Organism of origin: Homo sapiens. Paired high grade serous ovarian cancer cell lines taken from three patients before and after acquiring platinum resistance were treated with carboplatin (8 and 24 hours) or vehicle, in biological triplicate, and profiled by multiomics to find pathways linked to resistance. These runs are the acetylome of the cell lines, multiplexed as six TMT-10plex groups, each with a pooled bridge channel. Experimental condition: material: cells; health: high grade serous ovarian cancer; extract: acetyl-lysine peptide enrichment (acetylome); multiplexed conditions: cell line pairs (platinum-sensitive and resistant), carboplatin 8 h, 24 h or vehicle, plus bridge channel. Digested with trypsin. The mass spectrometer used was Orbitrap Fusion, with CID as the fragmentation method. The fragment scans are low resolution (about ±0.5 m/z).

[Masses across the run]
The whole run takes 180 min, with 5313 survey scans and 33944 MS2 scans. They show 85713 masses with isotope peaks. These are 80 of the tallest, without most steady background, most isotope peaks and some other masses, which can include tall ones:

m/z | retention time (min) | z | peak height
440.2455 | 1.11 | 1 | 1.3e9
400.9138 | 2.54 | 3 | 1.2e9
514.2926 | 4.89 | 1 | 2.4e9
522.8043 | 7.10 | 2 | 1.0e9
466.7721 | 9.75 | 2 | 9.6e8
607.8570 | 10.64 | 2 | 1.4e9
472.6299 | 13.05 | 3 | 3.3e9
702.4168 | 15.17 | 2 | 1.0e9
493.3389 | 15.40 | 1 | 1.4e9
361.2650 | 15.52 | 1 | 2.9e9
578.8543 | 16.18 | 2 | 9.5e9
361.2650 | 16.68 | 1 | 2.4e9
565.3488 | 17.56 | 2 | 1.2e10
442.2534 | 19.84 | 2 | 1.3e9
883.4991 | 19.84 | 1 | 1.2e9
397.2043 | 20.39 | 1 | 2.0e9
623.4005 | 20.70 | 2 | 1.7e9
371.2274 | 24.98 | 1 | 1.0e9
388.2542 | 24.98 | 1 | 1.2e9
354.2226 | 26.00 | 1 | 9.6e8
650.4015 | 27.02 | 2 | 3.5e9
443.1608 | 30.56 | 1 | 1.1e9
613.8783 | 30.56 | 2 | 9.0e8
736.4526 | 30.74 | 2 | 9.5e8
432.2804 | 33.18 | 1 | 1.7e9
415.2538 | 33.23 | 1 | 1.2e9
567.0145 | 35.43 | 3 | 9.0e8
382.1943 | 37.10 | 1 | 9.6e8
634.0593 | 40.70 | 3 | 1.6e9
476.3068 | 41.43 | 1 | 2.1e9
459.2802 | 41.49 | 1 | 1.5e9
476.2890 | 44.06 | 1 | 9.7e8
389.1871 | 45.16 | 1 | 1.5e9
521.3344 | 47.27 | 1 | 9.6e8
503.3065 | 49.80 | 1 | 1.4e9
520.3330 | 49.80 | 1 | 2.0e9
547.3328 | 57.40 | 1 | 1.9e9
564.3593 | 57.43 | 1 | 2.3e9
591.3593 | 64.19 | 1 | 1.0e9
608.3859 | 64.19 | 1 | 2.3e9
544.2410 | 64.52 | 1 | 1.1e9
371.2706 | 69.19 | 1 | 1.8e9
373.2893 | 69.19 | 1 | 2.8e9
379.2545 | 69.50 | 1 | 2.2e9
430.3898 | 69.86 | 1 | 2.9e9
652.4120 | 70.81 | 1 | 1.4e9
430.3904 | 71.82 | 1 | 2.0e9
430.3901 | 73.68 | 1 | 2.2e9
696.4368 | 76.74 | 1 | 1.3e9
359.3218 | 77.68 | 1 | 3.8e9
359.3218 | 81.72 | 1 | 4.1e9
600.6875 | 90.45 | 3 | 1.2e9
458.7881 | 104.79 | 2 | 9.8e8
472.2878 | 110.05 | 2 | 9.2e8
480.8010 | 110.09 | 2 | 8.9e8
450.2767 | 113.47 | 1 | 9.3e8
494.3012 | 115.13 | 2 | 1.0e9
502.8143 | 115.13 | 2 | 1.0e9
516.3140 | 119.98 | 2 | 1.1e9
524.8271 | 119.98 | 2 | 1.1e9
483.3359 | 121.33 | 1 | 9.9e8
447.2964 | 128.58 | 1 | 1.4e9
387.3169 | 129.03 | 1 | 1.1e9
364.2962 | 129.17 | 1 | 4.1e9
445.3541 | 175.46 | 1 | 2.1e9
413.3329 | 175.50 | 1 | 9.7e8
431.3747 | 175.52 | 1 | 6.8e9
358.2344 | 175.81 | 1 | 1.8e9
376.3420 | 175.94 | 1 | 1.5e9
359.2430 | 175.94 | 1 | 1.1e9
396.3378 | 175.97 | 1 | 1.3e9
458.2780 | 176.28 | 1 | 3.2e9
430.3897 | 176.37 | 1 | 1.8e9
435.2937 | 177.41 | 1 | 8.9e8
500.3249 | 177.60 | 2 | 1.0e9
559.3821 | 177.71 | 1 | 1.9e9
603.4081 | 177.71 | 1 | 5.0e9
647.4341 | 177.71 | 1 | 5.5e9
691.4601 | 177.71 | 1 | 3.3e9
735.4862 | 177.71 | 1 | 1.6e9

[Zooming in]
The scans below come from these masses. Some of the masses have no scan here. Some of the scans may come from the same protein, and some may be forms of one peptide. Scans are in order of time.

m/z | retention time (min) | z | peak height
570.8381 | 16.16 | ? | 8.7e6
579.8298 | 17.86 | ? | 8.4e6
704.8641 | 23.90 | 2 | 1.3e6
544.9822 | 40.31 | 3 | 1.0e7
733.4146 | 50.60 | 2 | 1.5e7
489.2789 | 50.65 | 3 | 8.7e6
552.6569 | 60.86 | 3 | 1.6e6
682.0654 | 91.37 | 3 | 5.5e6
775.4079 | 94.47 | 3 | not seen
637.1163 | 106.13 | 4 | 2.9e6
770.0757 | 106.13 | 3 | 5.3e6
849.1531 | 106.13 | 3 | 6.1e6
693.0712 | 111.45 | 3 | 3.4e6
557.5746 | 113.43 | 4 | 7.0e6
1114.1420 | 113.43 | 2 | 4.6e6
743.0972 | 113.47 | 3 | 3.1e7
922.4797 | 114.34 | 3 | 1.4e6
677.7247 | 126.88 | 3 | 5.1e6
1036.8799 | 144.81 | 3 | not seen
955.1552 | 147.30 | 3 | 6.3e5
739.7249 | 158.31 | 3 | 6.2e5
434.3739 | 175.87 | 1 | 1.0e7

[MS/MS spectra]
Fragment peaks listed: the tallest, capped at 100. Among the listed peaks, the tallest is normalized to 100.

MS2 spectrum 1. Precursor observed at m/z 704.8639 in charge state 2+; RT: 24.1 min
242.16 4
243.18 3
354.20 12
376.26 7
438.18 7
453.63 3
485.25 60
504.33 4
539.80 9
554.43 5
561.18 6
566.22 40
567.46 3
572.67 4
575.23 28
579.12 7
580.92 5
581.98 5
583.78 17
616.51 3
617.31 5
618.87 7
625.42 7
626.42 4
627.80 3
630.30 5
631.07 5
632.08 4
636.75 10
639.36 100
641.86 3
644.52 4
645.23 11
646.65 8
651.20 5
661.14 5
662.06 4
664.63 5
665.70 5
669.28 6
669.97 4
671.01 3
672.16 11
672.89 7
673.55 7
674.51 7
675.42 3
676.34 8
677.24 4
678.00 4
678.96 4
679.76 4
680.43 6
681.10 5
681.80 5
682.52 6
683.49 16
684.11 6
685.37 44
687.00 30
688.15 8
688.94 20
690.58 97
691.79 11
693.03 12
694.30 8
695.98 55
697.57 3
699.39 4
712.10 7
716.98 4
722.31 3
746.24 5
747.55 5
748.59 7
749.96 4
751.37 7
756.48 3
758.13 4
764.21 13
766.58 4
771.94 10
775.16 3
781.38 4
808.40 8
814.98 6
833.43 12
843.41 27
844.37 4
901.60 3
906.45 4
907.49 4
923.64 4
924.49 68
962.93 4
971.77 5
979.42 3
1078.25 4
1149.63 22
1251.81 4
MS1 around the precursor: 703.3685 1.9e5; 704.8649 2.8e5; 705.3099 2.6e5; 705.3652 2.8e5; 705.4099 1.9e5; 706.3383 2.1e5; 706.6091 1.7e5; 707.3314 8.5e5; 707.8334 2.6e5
Proposed sequence: (+229.16)-HAQPTC(+57.02)PGAQL, probability 99%
From: Fatty acid synthase (FASN, P49327)
Peak labels: 485.25 is y5+; 645.23 is y6+; 843.41 is y8+; 438.18 is b2+; 566.22 is b3+; 764.21 is b5+; 924.49 is b6+; 539.80 is b8++; 1149.63 is b9+; 575.23 is b9++; 639.36 is b10++; 242.16 is y2-H2O+; 906.45 is b6-H2O+; 907.49 is b6-NH3+; 695.98 is p-H2O++; 844.37 is y8+ isotope

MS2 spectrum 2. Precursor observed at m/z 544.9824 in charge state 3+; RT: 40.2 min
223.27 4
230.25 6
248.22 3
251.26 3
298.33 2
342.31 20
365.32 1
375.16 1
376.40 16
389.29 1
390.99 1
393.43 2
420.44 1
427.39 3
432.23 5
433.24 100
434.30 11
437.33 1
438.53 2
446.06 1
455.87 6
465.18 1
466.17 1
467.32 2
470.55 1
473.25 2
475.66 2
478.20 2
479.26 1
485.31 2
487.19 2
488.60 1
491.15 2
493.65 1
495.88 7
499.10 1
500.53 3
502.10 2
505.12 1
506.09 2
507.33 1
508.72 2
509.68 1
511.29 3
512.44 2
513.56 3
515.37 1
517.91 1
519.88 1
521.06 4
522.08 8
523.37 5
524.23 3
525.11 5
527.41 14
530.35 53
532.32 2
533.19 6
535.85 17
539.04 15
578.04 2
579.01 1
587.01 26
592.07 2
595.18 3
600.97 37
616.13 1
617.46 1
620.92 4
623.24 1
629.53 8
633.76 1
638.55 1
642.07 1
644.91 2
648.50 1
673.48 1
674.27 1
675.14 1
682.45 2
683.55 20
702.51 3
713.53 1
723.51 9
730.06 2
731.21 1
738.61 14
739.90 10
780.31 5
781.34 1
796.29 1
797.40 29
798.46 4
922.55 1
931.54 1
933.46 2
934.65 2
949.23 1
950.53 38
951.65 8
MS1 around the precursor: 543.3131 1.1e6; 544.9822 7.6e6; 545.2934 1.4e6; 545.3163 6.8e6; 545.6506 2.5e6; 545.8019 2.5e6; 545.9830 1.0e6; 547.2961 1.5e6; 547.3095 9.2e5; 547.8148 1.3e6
Proposed sequence: (+229.16)-YMAQGK(+42.01)HIGK(+229.16), probability 99%
From: Fatty acid synthase (FASN, P49327)
Peak labels: 376.40 is y1+; 433.24 is y2+; 683.55 is y4+; 342.31 is y4++; 427.39 is y5++; 455.87 is y6++; 723.51 is b4+; 950.53 is b6+; 600.97 is b8++; 629.53 is b9++; 539.04 is p-H2O+++; 434.30 is y2+ isotope; 951.65 is b6+ isotope

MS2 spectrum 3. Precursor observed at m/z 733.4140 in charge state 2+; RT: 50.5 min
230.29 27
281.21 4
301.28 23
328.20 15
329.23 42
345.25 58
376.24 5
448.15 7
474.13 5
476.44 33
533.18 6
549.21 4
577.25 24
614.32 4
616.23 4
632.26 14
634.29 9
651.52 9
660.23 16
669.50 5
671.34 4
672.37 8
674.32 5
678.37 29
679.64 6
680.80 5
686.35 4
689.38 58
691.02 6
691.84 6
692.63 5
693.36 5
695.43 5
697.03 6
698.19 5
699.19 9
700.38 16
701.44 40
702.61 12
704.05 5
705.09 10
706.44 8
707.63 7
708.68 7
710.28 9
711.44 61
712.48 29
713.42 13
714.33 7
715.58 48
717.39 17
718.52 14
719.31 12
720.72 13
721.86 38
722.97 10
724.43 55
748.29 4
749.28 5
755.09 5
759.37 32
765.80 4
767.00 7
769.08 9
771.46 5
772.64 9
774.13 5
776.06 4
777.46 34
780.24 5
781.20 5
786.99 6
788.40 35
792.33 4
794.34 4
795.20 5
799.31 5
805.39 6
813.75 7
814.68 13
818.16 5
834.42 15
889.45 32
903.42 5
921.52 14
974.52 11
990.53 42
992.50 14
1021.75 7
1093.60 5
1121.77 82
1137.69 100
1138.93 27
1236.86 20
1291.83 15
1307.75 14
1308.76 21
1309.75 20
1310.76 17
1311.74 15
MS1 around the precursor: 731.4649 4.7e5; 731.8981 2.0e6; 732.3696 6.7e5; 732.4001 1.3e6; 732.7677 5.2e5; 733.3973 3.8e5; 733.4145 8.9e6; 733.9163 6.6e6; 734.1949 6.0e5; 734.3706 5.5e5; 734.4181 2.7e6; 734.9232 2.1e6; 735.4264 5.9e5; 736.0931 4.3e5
Proposed sequence: (+229.16)-VFTTVGSAEK(+42.01)R, probability 99%
From: Fatty acid synthase (FASN, P49327)
Peak labels: 345.25 is y2+; 474.13 is y3+; 632.26 is y5+; 689.38 is y6+; 788.40 is y7+; 889.45 is y8+; 990.53 is y9+; 1137.69 is y10+; 329.23 is b1+; 476.44 is b2+; 577.25 is b3+; 678.37 is b4+; 777.46 is b5+; 834.42 is b6+; 921.52 is b7+; 992.50 is b8+; 1291.83 is b10+; 328.20 is y2-NH3+; 614.32 is y5-H2O+; 671.34 is y6-H2O+; 672.37 is y6-NH3+; 771.46 is y7-NH3+; 759.37 is b5-H2O+; 903.42 is b7-H2O+; 974.52 is b8-H2O+; 301.28 is a1+; 1093.60 is a9+; 724.43 is p-H2O++

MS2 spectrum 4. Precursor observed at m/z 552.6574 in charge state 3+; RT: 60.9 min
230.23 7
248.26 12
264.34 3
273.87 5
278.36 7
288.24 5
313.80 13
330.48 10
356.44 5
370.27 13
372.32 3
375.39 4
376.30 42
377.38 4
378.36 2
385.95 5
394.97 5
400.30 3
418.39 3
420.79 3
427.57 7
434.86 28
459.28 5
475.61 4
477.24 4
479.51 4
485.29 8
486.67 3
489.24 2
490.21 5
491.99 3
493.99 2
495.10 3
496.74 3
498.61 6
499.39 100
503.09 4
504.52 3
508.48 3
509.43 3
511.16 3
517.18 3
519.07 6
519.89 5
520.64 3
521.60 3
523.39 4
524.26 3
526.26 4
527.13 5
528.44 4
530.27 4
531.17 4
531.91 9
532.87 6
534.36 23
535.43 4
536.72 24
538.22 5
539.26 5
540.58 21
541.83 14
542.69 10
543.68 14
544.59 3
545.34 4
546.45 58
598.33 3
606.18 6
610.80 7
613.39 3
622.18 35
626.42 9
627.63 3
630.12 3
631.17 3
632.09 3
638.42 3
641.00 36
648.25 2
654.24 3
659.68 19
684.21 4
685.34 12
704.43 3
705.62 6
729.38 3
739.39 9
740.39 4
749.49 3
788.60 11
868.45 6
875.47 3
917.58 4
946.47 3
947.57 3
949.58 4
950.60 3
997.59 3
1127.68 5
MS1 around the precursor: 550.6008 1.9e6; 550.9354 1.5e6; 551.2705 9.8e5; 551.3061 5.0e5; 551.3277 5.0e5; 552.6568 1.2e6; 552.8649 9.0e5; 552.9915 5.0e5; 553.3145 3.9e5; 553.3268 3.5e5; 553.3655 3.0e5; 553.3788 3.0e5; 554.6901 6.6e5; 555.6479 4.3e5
Proposed sequence: (+229.16)-MGHALEEIK(+42.01)K(+229.16), probability 99%
From: KH domain-containing, RNA-binding, signal transduction-associated protein 3 (KHDRBS3, O75525)
Peak labels: 376.30 is y1+; 546.45 is y2+; 659.68 is y3+; 330.48 is y3++; 788.60 is y4+; 917.58 is y5+; 418.39 is b2+; 626.42 is b4+; 313.80 is b4++; 739.39 is b5+; 370.27 is b5++; 868.45 is b6+; 434.86 is b6++; 997.59 is b7+; 499.39 is b7++; 641.00 is b9++; 528.44 is y2-H2O+; 400.30 is b2-H2O+; 377.38 is y1+ isotope; 740.39 is b5+ isotope

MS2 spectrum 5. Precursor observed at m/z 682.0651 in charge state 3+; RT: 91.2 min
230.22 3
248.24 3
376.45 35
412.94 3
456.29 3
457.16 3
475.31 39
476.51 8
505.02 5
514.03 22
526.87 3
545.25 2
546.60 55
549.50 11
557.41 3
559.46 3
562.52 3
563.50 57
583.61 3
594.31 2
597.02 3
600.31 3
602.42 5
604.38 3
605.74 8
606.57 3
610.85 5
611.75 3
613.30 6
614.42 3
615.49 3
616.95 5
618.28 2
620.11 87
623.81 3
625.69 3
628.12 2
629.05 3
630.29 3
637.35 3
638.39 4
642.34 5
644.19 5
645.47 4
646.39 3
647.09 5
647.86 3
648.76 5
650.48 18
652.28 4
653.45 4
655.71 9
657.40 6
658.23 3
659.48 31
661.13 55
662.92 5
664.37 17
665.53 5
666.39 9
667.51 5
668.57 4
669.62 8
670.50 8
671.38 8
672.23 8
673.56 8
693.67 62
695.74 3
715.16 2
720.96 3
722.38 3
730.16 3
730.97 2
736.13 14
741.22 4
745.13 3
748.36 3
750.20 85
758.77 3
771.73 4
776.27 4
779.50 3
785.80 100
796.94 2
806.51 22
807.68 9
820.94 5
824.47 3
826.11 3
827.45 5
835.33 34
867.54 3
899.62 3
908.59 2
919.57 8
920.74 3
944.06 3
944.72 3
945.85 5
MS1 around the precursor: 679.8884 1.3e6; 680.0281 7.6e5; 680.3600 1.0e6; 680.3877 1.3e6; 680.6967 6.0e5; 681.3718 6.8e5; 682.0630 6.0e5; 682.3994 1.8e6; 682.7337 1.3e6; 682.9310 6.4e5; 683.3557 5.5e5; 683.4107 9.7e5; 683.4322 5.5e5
Proposed sequence: (+229.16)-ETVQHSDVLFLAVK(+229.16), probability 90%; alternatively (+229.16)-DVIIDQLPDLM(+15.99)GLK(+229.16), probability 5%
More than one sequence is compatible with the scan.
From: Pyrroline-5-carboxylate reductase 1, mitochondrial (PYCR1, P32322)
Peak labels under the best match: 376.45 is y1+; 475.31 is y2+; 659.48 is y4+; 806.51 is y5+; 919.57 is y6+; 824.47 is b5+; 514.03 is b7++; 563.50 is b8++; 620.11 is b9++; 693.67 is b10++; 750.20 is b11++; 785.80 is b12++; 835.33 is b13++; 670.50 is y10-H2O++ or b4-NH3+; 807.68 is y5+ isotope; 920.74 is y6+ isotope

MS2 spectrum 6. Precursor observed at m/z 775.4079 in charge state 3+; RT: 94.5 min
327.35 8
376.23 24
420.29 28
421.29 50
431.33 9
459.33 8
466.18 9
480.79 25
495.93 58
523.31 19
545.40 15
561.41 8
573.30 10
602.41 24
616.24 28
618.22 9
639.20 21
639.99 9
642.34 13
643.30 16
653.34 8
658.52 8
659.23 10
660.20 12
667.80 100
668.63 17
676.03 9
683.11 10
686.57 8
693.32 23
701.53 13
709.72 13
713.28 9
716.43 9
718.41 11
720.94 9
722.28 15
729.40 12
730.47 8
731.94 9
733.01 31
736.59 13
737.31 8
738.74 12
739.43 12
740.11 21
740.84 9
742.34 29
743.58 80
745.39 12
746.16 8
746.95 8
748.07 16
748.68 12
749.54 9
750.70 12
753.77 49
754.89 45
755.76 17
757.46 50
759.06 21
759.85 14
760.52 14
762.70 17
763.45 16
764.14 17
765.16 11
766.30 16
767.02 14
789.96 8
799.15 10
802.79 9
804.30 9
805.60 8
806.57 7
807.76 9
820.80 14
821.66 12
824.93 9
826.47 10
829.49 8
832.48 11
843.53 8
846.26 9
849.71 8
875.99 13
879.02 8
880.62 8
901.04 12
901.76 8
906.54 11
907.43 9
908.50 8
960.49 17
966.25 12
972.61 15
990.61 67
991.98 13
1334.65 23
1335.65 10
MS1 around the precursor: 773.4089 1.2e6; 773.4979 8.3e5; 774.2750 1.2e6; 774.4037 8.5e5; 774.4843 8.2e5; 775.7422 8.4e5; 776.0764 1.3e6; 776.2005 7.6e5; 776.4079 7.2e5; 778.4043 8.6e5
Proposed sequence: (+229.16)-AC(+57.02)LDTAVENMPSLK(+42.01)M(+15.99)K(+229.16), probability 99%
From: Fatty acid synthase (FASN, P49327)
Peak labels: 376.23 is y1+; 523.31 is y2+; 693.32 is y3+; 990.61 is y6+; 495.93 is y6++; 683.11 is y9++; 875.99 is y13++; 960.49 is b7+; 545.40 is b8++; 602.41 is b9++; 1334.65 is b10+; 667.80 is b10++; 716.43 is b11++; 972.61 is y6-H2O+; 843.53 is b6-H2O+; 1335.65 is b10+ isotope

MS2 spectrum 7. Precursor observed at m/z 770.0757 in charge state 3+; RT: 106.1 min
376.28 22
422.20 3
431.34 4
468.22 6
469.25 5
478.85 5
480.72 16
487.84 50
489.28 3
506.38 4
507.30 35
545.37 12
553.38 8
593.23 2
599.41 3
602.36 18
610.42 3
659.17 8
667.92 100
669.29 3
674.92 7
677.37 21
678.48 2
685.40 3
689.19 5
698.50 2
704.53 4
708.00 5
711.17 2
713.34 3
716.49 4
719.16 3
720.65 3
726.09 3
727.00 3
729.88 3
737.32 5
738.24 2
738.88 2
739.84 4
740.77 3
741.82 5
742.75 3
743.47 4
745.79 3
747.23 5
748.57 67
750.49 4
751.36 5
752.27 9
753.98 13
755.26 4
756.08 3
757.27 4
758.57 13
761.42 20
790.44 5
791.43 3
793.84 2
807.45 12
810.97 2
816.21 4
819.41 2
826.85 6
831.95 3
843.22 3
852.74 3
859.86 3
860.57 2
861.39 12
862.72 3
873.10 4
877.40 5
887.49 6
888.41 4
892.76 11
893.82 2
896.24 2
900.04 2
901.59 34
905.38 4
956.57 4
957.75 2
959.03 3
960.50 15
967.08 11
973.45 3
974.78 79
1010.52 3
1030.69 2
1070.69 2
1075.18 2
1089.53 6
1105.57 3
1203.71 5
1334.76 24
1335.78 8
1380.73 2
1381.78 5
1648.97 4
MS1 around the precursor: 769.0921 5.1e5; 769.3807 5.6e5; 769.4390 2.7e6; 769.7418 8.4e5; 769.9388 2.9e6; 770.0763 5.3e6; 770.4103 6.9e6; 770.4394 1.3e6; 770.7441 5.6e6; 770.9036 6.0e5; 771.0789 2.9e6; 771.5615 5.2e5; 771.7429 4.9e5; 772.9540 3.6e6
Against scan 6, this peptide measures about 16.00 Da lighter. Recurring here: scan 6's b7+, b8++, b9++, b10+, b10++ and y1+. Shifted by that mass, divided by the ion's charge: that scan's y2+ to 507.30, y3+ to 677.37, y6+ to 974.78, y6++ to 487.84, y9++ to 674.92.
Proposed sequence: (+229.16)-AC(+57.02)LDTAVENMPSLK(+42.01)MK(+229.16), probability 99%
From: Fatty acid synthase (FASN, P49327)
Peak labels: 376.28 is y1+; 507.30 is y2+; 677.37 is y3+; 974.78 is y6+; 487.84 is y6++; 1105.57 is y7+; 610.42 is y8++; 674.92 is y9++; 861.39 is b6+; 960.50 is b7+; 480.72 is b7++; 1089.53 is b8+; 545.37 is b8++; 1203.71 is b9+; 602.36 is b9++; 1334.76 is b10+; 667.92 is b10++; 901.59 is b14++; 967.08 is b15++; 489.28 is y2-H2O+; 956.57 is y6-H2O+; 807.45 is b13-H2O++; 892.76 is b14-H2O++ or b14-NH3++; 678.48 is y3+ isotope; 957.75 is y6-H2O+ isotope; 1335.78 is b10+ isotope

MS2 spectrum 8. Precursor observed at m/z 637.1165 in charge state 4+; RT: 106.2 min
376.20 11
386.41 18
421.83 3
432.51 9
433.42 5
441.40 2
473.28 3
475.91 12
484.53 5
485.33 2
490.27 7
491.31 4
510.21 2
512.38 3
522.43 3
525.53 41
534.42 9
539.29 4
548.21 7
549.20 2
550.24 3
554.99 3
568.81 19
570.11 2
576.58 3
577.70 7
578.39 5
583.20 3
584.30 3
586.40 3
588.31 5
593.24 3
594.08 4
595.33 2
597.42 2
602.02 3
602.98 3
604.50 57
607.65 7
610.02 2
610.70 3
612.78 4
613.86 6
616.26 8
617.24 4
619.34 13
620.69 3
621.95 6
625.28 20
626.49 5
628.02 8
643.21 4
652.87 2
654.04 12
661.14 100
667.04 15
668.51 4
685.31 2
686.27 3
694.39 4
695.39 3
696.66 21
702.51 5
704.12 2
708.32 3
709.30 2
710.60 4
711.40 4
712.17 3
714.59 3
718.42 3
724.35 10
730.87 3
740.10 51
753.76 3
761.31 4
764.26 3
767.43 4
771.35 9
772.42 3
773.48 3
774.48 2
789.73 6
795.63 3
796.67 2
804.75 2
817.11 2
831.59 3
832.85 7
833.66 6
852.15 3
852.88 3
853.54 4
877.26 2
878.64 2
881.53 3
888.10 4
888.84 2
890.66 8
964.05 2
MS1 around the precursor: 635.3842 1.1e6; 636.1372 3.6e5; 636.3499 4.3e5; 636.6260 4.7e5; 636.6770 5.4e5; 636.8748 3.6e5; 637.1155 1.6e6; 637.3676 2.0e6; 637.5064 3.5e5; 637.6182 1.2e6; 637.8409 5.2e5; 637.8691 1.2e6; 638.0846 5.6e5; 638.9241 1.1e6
Proposed sequence: (+229.16)-PSPAISVSVSAPAFYAPQK(+42.01)K(+229.16), probability 99%
From: Zyxin (ZYX, Q15942)
Peak labels: 376.20 is y1+; 771.35 is y4+; 661.14 is y9++; 696.66 is y10++; 740.10 is y11++; 881.53 is b7+; 534.42 is b9++; 568.81 is b10-H2O++; 604.50 is b11-H2O++; 386.41 is y4++ or a2+; 772.42 is y4+ isotope

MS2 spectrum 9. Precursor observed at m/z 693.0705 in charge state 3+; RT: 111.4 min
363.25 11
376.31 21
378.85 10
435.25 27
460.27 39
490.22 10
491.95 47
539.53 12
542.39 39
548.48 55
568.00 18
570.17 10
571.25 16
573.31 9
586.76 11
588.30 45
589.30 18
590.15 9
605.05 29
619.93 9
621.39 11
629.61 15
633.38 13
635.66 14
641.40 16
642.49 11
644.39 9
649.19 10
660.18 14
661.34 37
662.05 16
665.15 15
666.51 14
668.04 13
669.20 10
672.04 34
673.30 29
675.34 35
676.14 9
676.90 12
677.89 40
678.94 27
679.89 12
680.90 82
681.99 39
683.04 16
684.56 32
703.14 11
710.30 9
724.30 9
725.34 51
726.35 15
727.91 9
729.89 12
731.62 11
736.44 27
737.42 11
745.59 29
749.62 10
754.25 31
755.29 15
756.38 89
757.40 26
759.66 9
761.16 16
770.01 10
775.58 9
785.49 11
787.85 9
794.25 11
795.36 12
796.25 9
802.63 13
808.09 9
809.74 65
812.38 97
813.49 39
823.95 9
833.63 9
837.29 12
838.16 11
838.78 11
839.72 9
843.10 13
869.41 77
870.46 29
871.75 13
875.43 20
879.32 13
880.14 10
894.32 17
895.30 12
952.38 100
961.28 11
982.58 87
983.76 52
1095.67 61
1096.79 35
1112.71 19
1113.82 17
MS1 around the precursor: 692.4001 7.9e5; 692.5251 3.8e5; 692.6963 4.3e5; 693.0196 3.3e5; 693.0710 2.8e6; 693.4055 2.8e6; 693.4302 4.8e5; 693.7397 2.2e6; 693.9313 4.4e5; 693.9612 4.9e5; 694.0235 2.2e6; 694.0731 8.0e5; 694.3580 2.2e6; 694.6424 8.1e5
Proposed sequence: (+229.16)-VAAAVDLIIK(+42.01)SHQGLDR, probability 99%
From: Fatty acid synthase (FASN, P49327)
Peak labels: 460.27 is y4+; 588.30 is y5+; 725.34 is y6+; 812.38 is y7+; 605.05 is y10++; 661.34 is y11++; 542.39 is b4+; 641.40 is b5+; 756.38 is b6+; 869.41 is b7+; 633.38 is b10++; 676.90 is b11++; 745.59 is b12++; 809.74 is b13++; 952.38 is b16++; 571.25 is y5-NH3+; 491.95 is b8++ or y8++; 548.48 is y9++ or b9++; 982.58 is b8+ or y8+; 1095.67 is b9+ or y9+; 589.30 is y5+ isotope; 726.35 is y6+ isotope; 757.40 is b6+ isotope; 813.49 is y7+ isotope; 870.46 is b7+ isotope

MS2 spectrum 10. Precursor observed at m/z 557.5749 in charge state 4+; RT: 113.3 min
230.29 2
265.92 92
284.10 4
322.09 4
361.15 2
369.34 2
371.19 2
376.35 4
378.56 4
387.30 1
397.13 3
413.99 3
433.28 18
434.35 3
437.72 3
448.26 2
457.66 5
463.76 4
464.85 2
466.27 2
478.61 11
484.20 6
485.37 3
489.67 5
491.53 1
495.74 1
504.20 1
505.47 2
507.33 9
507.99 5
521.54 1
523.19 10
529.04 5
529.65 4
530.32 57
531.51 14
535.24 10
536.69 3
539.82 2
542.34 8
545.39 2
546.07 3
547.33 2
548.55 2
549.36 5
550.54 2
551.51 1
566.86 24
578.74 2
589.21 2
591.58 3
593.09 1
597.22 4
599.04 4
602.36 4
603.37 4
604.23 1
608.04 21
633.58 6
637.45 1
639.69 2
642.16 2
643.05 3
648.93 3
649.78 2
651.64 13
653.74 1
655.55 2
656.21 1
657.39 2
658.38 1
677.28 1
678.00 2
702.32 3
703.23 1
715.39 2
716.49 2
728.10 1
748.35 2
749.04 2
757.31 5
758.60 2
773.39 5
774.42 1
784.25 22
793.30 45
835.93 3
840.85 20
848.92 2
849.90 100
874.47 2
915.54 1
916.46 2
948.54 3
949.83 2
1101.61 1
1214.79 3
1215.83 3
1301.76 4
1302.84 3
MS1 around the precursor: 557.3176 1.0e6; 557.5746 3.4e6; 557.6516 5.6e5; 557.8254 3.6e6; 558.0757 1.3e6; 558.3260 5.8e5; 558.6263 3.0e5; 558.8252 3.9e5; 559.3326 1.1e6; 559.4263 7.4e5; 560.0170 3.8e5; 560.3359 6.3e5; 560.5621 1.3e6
Proposed sequence: (+229.16)-DIMLATGK(+42.01)LSPDAIPGK(+229.16), probability 99%
From: Fatty acid synthase (FASN, P49327)
Peak labels: 376.35 is y1+; 433.28 is y2+; 530.32 is y3+; 265.92 is y3++; 507.33 is y8++; 648.93 is y10++; 589.21 is b3+; 702.32 is b4+; 773.39 is b5+; 874.47 is b6+; 1214.79 is b9+; 608.04 is b9++; 1301.76 is b10+; 651.64 is b10++; 793.30 is b13++; 849.90 is b14++; 784.25 is b13-H2O++ or b13-NH3++; 840.85 is b14-H2O++ or b14-NH3++; 434.35 is y2+ isotope; 531.51 is y3+ isotope; 703.23 is b4+ isotope; 774.42 is b5+ isotope; 1215.83 is b9+ isotope; 1302.84 is b10+ isotope

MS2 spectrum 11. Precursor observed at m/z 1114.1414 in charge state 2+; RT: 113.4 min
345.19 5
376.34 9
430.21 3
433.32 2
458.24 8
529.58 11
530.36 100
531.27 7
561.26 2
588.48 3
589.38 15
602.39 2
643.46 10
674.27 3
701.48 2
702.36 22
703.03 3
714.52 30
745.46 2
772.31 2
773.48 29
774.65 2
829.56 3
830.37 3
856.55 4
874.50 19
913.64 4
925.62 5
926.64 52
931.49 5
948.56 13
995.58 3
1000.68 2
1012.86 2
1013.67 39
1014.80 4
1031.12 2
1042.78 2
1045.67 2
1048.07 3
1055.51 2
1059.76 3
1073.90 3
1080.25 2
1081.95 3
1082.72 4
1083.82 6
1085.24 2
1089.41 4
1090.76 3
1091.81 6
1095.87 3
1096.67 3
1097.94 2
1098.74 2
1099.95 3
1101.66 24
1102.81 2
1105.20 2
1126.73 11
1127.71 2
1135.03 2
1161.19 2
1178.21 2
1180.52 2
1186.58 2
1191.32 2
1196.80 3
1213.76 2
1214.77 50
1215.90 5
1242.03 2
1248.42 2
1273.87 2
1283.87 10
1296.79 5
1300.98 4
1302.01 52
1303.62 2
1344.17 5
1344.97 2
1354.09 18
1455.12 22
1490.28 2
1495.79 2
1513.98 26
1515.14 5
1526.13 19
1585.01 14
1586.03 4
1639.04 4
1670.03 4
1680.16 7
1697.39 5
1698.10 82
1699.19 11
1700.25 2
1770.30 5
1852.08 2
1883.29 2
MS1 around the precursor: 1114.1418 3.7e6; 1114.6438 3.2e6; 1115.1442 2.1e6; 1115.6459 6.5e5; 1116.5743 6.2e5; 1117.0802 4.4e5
Same neutral mass as scan 10, at another charge and at about the same time. Recurring here: that scan's b3+, b4+, b5+, b6+, b9+, y1+, y2+ and y3+.
Proposed sequence: (+229.16)-DIMLATGK(+42.01)LSPDAIPGK(+229.16), probability 99%
From: Fatty acid synthase (FASN, P49327)
Peak labels: 376.34 is y1+; 433.32 is y2+; 530.36 is y3+; 643.46 is y4+; 714.52 is y5+; 829.56 is y6+; 926.64 is y7+; 1013.67 is y8+; 1126.73 is y9+; 1296.79 is y10+; 1526.13 is y13+; 1639.04 is y14+; 1883.29 is y16+; 345.19 is b1+; 458.24 is b2+; 589.38 is b3+; 702.36 is b4+; 773.48 is b5+; 874.50 is b6+; 931.49 is b7+; 1101.66 is b8+; 1214.77 is b9+; 1513.98 is b12+; 1585.01 is b13+; 1698.10 is b14+; 1852.08 is b16+; 995.58 is y8-H2O+; 856.55 is b6-H2O+; 913.64 is b7-H2O+; 1196.80 is b9-H2O+; 1283.87 is b10-H2O+; 1495.79 is b12-H2O+; 745.46 is a5+; 1273.87 is a10+; 1670.03 is a14+; 1105.20 is p-H2O++; 531.27 is y3+ isotope; 774.65 is b5+ isotope; 1014.80 is y8+ isotope; 1102.81 is b8+ isotope; 1127.71 is y9+ isotope; 1215.90 is b9+ isotope; 1515.14 is b12+ isotope; 1586.03 is b13+ isotope; 1699.19 is b14+ isotope

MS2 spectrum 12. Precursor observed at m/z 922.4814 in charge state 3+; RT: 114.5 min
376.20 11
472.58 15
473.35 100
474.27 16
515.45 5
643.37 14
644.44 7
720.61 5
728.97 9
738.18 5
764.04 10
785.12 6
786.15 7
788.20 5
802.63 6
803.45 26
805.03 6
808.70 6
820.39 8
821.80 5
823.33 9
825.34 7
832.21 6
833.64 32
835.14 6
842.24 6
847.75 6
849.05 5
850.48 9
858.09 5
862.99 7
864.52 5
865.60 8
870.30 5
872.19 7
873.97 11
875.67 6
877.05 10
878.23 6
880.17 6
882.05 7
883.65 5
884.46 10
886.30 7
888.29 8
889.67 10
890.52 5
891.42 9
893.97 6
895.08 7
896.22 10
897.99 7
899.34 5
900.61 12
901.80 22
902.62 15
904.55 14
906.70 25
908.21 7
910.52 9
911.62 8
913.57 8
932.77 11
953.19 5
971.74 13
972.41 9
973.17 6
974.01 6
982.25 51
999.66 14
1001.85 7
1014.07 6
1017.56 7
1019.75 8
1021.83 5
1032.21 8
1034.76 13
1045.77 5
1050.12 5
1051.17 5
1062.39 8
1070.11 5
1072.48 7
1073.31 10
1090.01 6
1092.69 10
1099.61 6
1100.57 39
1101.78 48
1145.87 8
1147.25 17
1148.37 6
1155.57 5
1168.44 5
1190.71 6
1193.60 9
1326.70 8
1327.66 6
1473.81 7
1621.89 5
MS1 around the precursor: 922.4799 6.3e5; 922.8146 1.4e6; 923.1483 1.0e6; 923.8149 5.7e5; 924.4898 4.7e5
Proposed sequence: (+229.16)-DGLLENQTPEFFQDVC(+57.02)K(+42.01)PK(+229.16), probability 99%
From: Fatty acid synthase (FASN, P49327)
Peak labels: 376.20 is y1+; 473.35 is y2+; 643.37 is y3+; 803.45 is y4+; 1017.56 is y6+; 720.61 is y9++; 785.12 is y10++; 833.64 is y11++; 515.45 is b3+; 999.66 is b7+; 1100.57 is b8+; 1326.70 is b10+; 1473.81 is b11+; 932.77 is b14++; 982.25 is b15++; 1062.39 is b16++; 1147.25 is b17++; 474.27 is y2+ isotope; 644.44 is y3+ isotope; 1327.66 is b10+ isotope

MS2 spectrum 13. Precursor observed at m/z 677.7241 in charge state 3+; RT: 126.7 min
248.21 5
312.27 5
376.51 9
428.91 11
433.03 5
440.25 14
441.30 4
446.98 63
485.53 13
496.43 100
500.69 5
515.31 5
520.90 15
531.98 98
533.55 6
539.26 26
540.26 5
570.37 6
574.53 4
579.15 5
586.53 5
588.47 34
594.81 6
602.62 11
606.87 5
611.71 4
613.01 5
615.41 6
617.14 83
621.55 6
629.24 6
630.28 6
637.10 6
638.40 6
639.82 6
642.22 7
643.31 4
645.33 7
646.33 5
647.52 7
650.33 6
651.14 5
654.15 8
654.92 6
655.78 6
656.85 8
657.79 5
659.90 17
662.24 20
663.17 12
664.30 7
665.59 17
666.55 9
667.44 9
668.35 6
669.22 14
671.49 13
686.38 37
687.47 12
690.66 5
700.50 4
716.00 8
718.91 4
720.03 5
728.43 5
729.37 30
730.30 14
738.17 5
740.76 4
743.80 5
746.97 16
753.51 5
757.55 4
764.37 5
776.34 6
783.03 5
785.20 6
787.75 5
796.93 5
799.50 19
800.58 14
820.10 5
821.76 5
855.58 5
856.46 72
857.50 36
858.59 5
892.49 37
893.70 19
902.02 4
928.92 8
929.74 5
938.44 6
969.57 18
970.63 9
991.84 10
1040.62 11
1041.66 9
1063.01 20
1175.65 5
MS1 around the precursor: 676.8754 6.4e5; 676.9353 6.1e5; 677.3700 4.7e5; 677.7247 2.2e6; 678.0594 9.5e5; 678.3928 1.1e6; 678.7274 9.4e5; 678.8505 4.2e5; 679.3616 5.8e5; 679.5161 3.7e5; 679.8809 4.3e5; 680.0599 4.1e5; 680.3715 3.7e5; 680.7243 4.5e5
Proposed sequence: (+229.16)-TTTPVYVALGIFVQHR, probability 99%
From: 5'-AMP-activated protein kinase subunit gamma-1 (PRKAG1, P54619)
Peak labels: 312.27 is y2+; 440.25 is y3+; 539.26 is y4+; 686.38 is y5+; 799.50 is y6+; 856.46 is y7+; 428.91 is y7++; 969.57 is y8+; 485.53 is y8++; 1040.62 is y9+; 520.90 is y9++; 570.37 is y10++; 729.37 is b5+; 892.49 is b6+; 446.98 is b6++; 496.43 is b7++; 531.98 is b8++; 1175.65 is b9+; 588.47 is b9++; 617.14 is b10++; 746.97 is b12++; 928.92 is b15++; 515.31 is b3-H2O+; 441.30 is y3+ isotope; 540.26 is y4+ isotope; 687.47 is y5+ isotope; 730.30 is b5+ isotope; 857.50 is y7+ isotope; 970.63 is y8+ isotope; 1041.66 is y9+ isotope

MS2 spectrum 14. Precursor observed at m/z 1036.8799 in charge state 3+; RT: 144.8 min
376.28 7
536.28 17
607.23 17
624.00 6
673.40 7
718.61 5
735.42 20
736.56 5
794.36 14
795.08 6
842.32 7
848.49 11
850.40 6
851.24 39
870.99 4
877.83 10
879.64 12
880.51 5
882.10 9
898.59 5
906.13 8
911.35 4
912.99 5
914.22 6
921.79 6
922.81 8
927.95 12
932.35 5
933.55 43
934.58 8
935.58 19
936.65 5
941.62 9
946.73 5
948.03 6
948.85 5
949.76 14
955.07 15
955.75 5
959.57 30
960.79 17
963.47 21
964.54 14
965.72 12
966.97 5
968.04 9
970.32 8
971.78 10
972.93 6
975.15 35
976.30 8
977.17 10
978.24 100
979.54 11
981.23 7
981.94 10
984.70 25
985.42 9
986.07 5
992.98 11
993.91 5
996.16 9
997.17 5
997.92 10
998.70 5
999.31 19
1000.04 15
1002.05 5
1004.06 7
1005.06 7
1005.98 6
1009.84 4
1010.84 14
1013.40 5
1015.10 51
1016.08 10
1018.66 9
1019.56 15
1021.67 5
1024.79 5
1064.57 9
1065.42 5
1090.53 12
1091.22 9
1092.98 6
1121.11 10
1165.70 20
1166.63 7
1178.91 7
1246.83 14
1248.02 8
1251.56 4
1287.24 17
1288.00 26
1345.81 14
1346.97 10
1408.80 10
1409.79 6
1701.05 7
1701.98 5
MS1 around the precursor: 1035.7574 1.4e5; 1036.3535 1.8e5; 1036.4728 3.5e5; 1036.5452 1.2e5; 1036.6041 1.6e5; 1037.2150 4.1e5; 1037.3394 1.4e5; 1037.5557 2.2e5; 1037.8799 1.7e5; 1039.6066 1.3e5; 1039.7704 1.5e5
Proposed sequence: (+229.16)-AC(+57.02)N(+0.98)C(+57.02)LLLK(+42.01)VNQIGSVTESIQAC(+57.02)K(+229.16) with an M+1 precursor, probability 40%; alternatively (+229.16)-AC(+57.02)NC(+57.02)LLLK(+42.01)VN(+0.98)QIGSVTESIQAC(+57.02)K(+229.16) with an M+1 precursor, probability 35%; alternatively (+229.16)-AC(+57.02)NC(+57.02)LLLK(+42.01)VNQ(+0.98)IGSVTESIQAC(+57.02)K(+229.16) with an M+1 precursor, probability 10%
From: Beta-enolase (ENO3, P13929)
Peak labels under the best match: 376.28 is y1+; 536.28 is y2+; 607.23 is y3+; 735.42 is y4+; 848.49 is y5+; 935.58 is y6+; 1064.57 is y7+; 1165.70 is y8+; 1408.80 is y11+; 794.36 is b11++; 850.40 is b12++; 736.56 is y4+ isotope; 936.65 is y6+ isotope; 1065.42 is y7+ isotope; 1166.63 is y8+ isotope; 1409.79 is y11+ isotope

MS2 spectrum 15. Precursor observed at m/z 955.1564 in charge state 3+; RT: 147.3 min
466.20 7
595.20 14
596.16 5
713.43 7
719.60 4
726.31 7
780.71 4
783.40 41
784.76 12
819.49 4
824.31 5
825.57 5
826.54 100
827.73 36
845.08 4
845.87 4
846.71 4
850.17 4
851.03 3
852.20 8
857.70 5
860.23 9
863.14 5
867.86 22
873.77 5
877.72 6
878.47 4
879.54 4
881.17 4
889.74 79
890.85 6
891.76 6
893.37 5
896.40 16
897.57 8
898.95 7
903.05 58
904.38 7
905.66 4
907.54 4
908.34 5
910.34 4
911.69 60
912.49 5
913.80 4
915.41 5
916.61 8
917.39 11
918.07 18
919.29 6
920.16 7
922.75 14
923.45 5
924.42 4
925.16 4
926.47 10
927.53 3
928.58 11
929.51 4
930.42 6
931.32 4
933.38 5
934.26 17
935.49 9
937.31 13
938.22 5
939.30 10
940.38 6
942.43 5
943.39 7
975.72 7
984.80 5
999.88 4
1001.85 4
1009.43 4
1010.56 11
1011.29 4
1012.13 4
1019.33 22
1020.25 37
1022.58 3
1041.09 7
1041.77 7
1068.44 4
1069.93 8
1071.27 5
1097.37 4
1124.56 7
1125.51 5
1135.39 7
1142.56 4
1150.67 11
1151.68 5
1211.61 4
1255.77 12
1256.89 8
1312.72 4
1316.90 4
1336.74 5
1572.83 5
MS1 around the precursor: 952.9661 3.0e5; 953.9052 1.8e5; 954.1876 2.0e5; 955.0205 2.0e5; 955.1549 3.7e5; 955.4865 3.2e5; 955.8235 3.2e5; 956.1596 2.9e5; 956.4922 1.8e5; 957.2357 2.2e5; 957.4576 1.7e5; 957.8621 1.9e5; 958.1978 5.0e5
Proposed sequence: (+229.16)-LSPDAIPGK(+42.01)WTSQDSLLGMEFSGR, probability 99%
From: Fatty acid synthase (FASN, P49327)
Peak labels: 466.20 is y4+; 595.20 is y5+; 726.31 is y6+; 783.40 is y7+; 896.40 is y8+; 1009.43 is y9+; 1211.61 is y11+; 942.43 is y16++; 1019.33 is y18++; 713.43 is b5+; 826.54 is b6+; 923.45 is b7+; 1150.67 is b9+; 1336.74 is b10+; 1041.09 is b17++; 1069.93 is b18++; 1010.56 is y18-H2O++; 596.16 is y5+ isotope; 827.73 is b6+ isotope; 897.57 is y8+ isotope; 1151.68 is b9+ isotope

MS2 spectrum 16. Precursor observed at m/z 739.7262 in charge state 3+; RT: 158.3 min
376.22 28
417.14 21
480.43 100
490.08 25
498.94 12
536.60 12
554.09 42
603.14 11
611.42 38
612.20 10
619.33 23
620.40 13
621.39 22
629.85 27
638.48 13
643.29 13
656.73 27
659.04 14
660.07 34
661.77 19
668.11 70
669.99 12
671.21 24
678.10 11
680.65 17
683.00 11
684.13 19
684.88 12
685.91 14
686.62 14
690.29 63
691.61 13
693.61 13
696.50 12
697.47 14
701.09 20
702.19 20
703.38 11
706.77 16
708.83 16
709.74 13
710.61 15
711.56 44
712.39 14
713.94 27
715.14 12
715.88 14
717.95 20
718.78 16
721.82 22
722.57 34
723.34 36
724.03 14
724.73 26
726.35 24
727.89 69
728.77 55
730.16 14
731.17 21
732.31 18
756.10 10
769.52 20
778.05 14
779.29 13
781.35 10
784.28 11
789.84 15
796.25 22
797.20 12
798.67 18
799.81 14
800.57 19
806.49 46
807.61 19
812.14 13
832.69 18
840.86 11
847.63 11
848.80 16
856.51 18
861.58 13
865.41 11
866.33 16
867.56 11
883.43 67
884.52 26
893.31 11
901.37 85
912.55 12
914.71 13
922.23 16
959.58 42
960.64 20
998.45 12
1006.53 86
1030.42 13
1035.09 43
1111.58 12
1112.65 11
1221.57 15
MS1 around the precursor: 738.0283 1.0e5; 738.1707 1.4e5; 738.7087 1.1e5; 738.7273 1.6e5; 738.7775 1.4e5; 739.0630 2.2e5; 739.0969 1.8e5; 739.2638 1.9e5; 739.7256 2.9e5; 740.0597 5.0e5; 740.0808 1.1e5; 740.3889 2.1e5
Proposed sequence: (+229.16)-FLEIGK(+42.01)FDLSQNHPLGM, probability 99%
From: Fatty acid synthase (FASN, P49327)
Peak labels: 417.14 is y4+; 554.09 is y5+; 668.11 is y6+; 796.25 is y7+; 883.43 is y8+; 498.94 is y9++; 629.85 is y11++; 619.33 is b3+; 959.58 is b6+; 480.43 is b6++; 1221.57 is b8+; 611.42 is b8++; 711.56 is b10++; 901.37 is b13++; 1006.53 is b15++; 690.29 is b16+++; 797.20 is y7+ isotope; 884.52 is y8+ isotope; 960.64 is b6+ isotope

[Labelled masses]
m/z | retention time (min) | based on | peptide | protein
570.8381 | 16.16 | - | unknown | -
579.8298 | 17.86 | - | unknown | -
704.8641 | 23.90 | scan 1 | (+229.16)-HAQPTC(+57.02)PGAQL | FASN
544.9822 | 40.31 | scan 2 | (+229.16)-YMAQGK(+42.01)HIGK(+229.16) | FASN
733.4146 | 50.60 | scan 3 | (+229.16)-VFTTVGSAEK(+42.01)R | FASN
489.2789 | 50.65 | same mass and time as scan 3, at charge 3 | (+229.16)-VFTTVGSAEK(+42.01)R | FASN
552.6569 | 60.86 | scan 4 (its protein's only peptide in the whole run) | (+229.16)-MGHALEEIK(+42.01)K(+229.16) | KHDRBS3 (rests on one peptide)
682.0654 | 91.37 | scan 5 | (+229.16)-ETVQHSDVLFLAVK(+229.16) | PYCR1
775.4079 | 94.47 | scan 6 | (+229.16)-AC(+57.02)LDTAVENMPSLK(+42.01)M(+15.99)K(+229.16) | FASN
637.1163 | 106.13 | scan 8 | (+229.16)-PSPAISVSVSAPAFYAPQK(+42.01)K(+229.16) | ZYX
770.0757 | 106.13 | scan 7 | (+229.16)-AC(+57.02)LDTAVENMPSLK(+42.01)MK(+229.16) | FASN
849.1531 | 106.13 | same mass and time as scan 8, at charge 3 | (+229.16)-PSPAISVSVSAPAFYAPQK(+42.01)K(+229.16) | ZYX
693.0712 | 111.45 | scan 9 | (+229.16)-VAAAVDLIIK(+42.01)SHQGLDR | FASN
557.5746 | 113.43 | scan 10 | (+229.16)-DIMLATGK(+42.01)LSPDAIPGK(+229.16) | FASN
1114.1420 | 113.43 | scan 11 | (+229.16)-DIMLATGK(+42.01)LSPDAIPGK(+229.16) | FASN
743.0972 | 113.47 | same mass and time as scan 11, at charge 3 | (+229.16)-DIMLATGK(+42.01)LSPDAIPGK(+229.16) | FASN
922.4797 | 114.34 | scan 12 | (+229.16)-DGLLENQTPEFFQDVC(+57.02)K(+42.01)PK(+229.16) | FASN
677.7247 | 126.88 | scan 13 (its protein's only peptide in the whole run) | (+229.16)-TTTPVYVALGIFVQHR | PRKAG1 (rests on one peptide)
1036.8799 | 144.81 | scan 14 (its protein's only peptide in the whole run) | (+229.16)-AC(+57.02)N(+0.98)C(+57.02)LLLK(+42.01)VNQIGSVTESIQAC(+57.02)K(+229.16) with an M+1 precursor (uncertain) | ENO3 (rests on one peptide)
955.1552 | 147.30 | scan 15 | (+229.16)-LSPDAIPGK(+42.01)WTSQDSLLGMEFSGR | FASN
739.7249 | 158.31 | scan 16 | (+229.16)-FLEIGK(+42.01)FDLSQNHPLGM | FASN
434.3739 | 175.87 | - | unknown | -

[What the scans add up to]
- Scans 1, 2, 3, 6, 7, 9, 10, 11, 12, 15 and 16: 9 peptides of Fatty acid synthase (FASN, P49327). These scans cover residues 1226-1241, 1553-1563, 1575-1606, 1695-1705, 1766-1782, 1842-1851, 1977-1995 and 2397-2413 of its 2511 residues.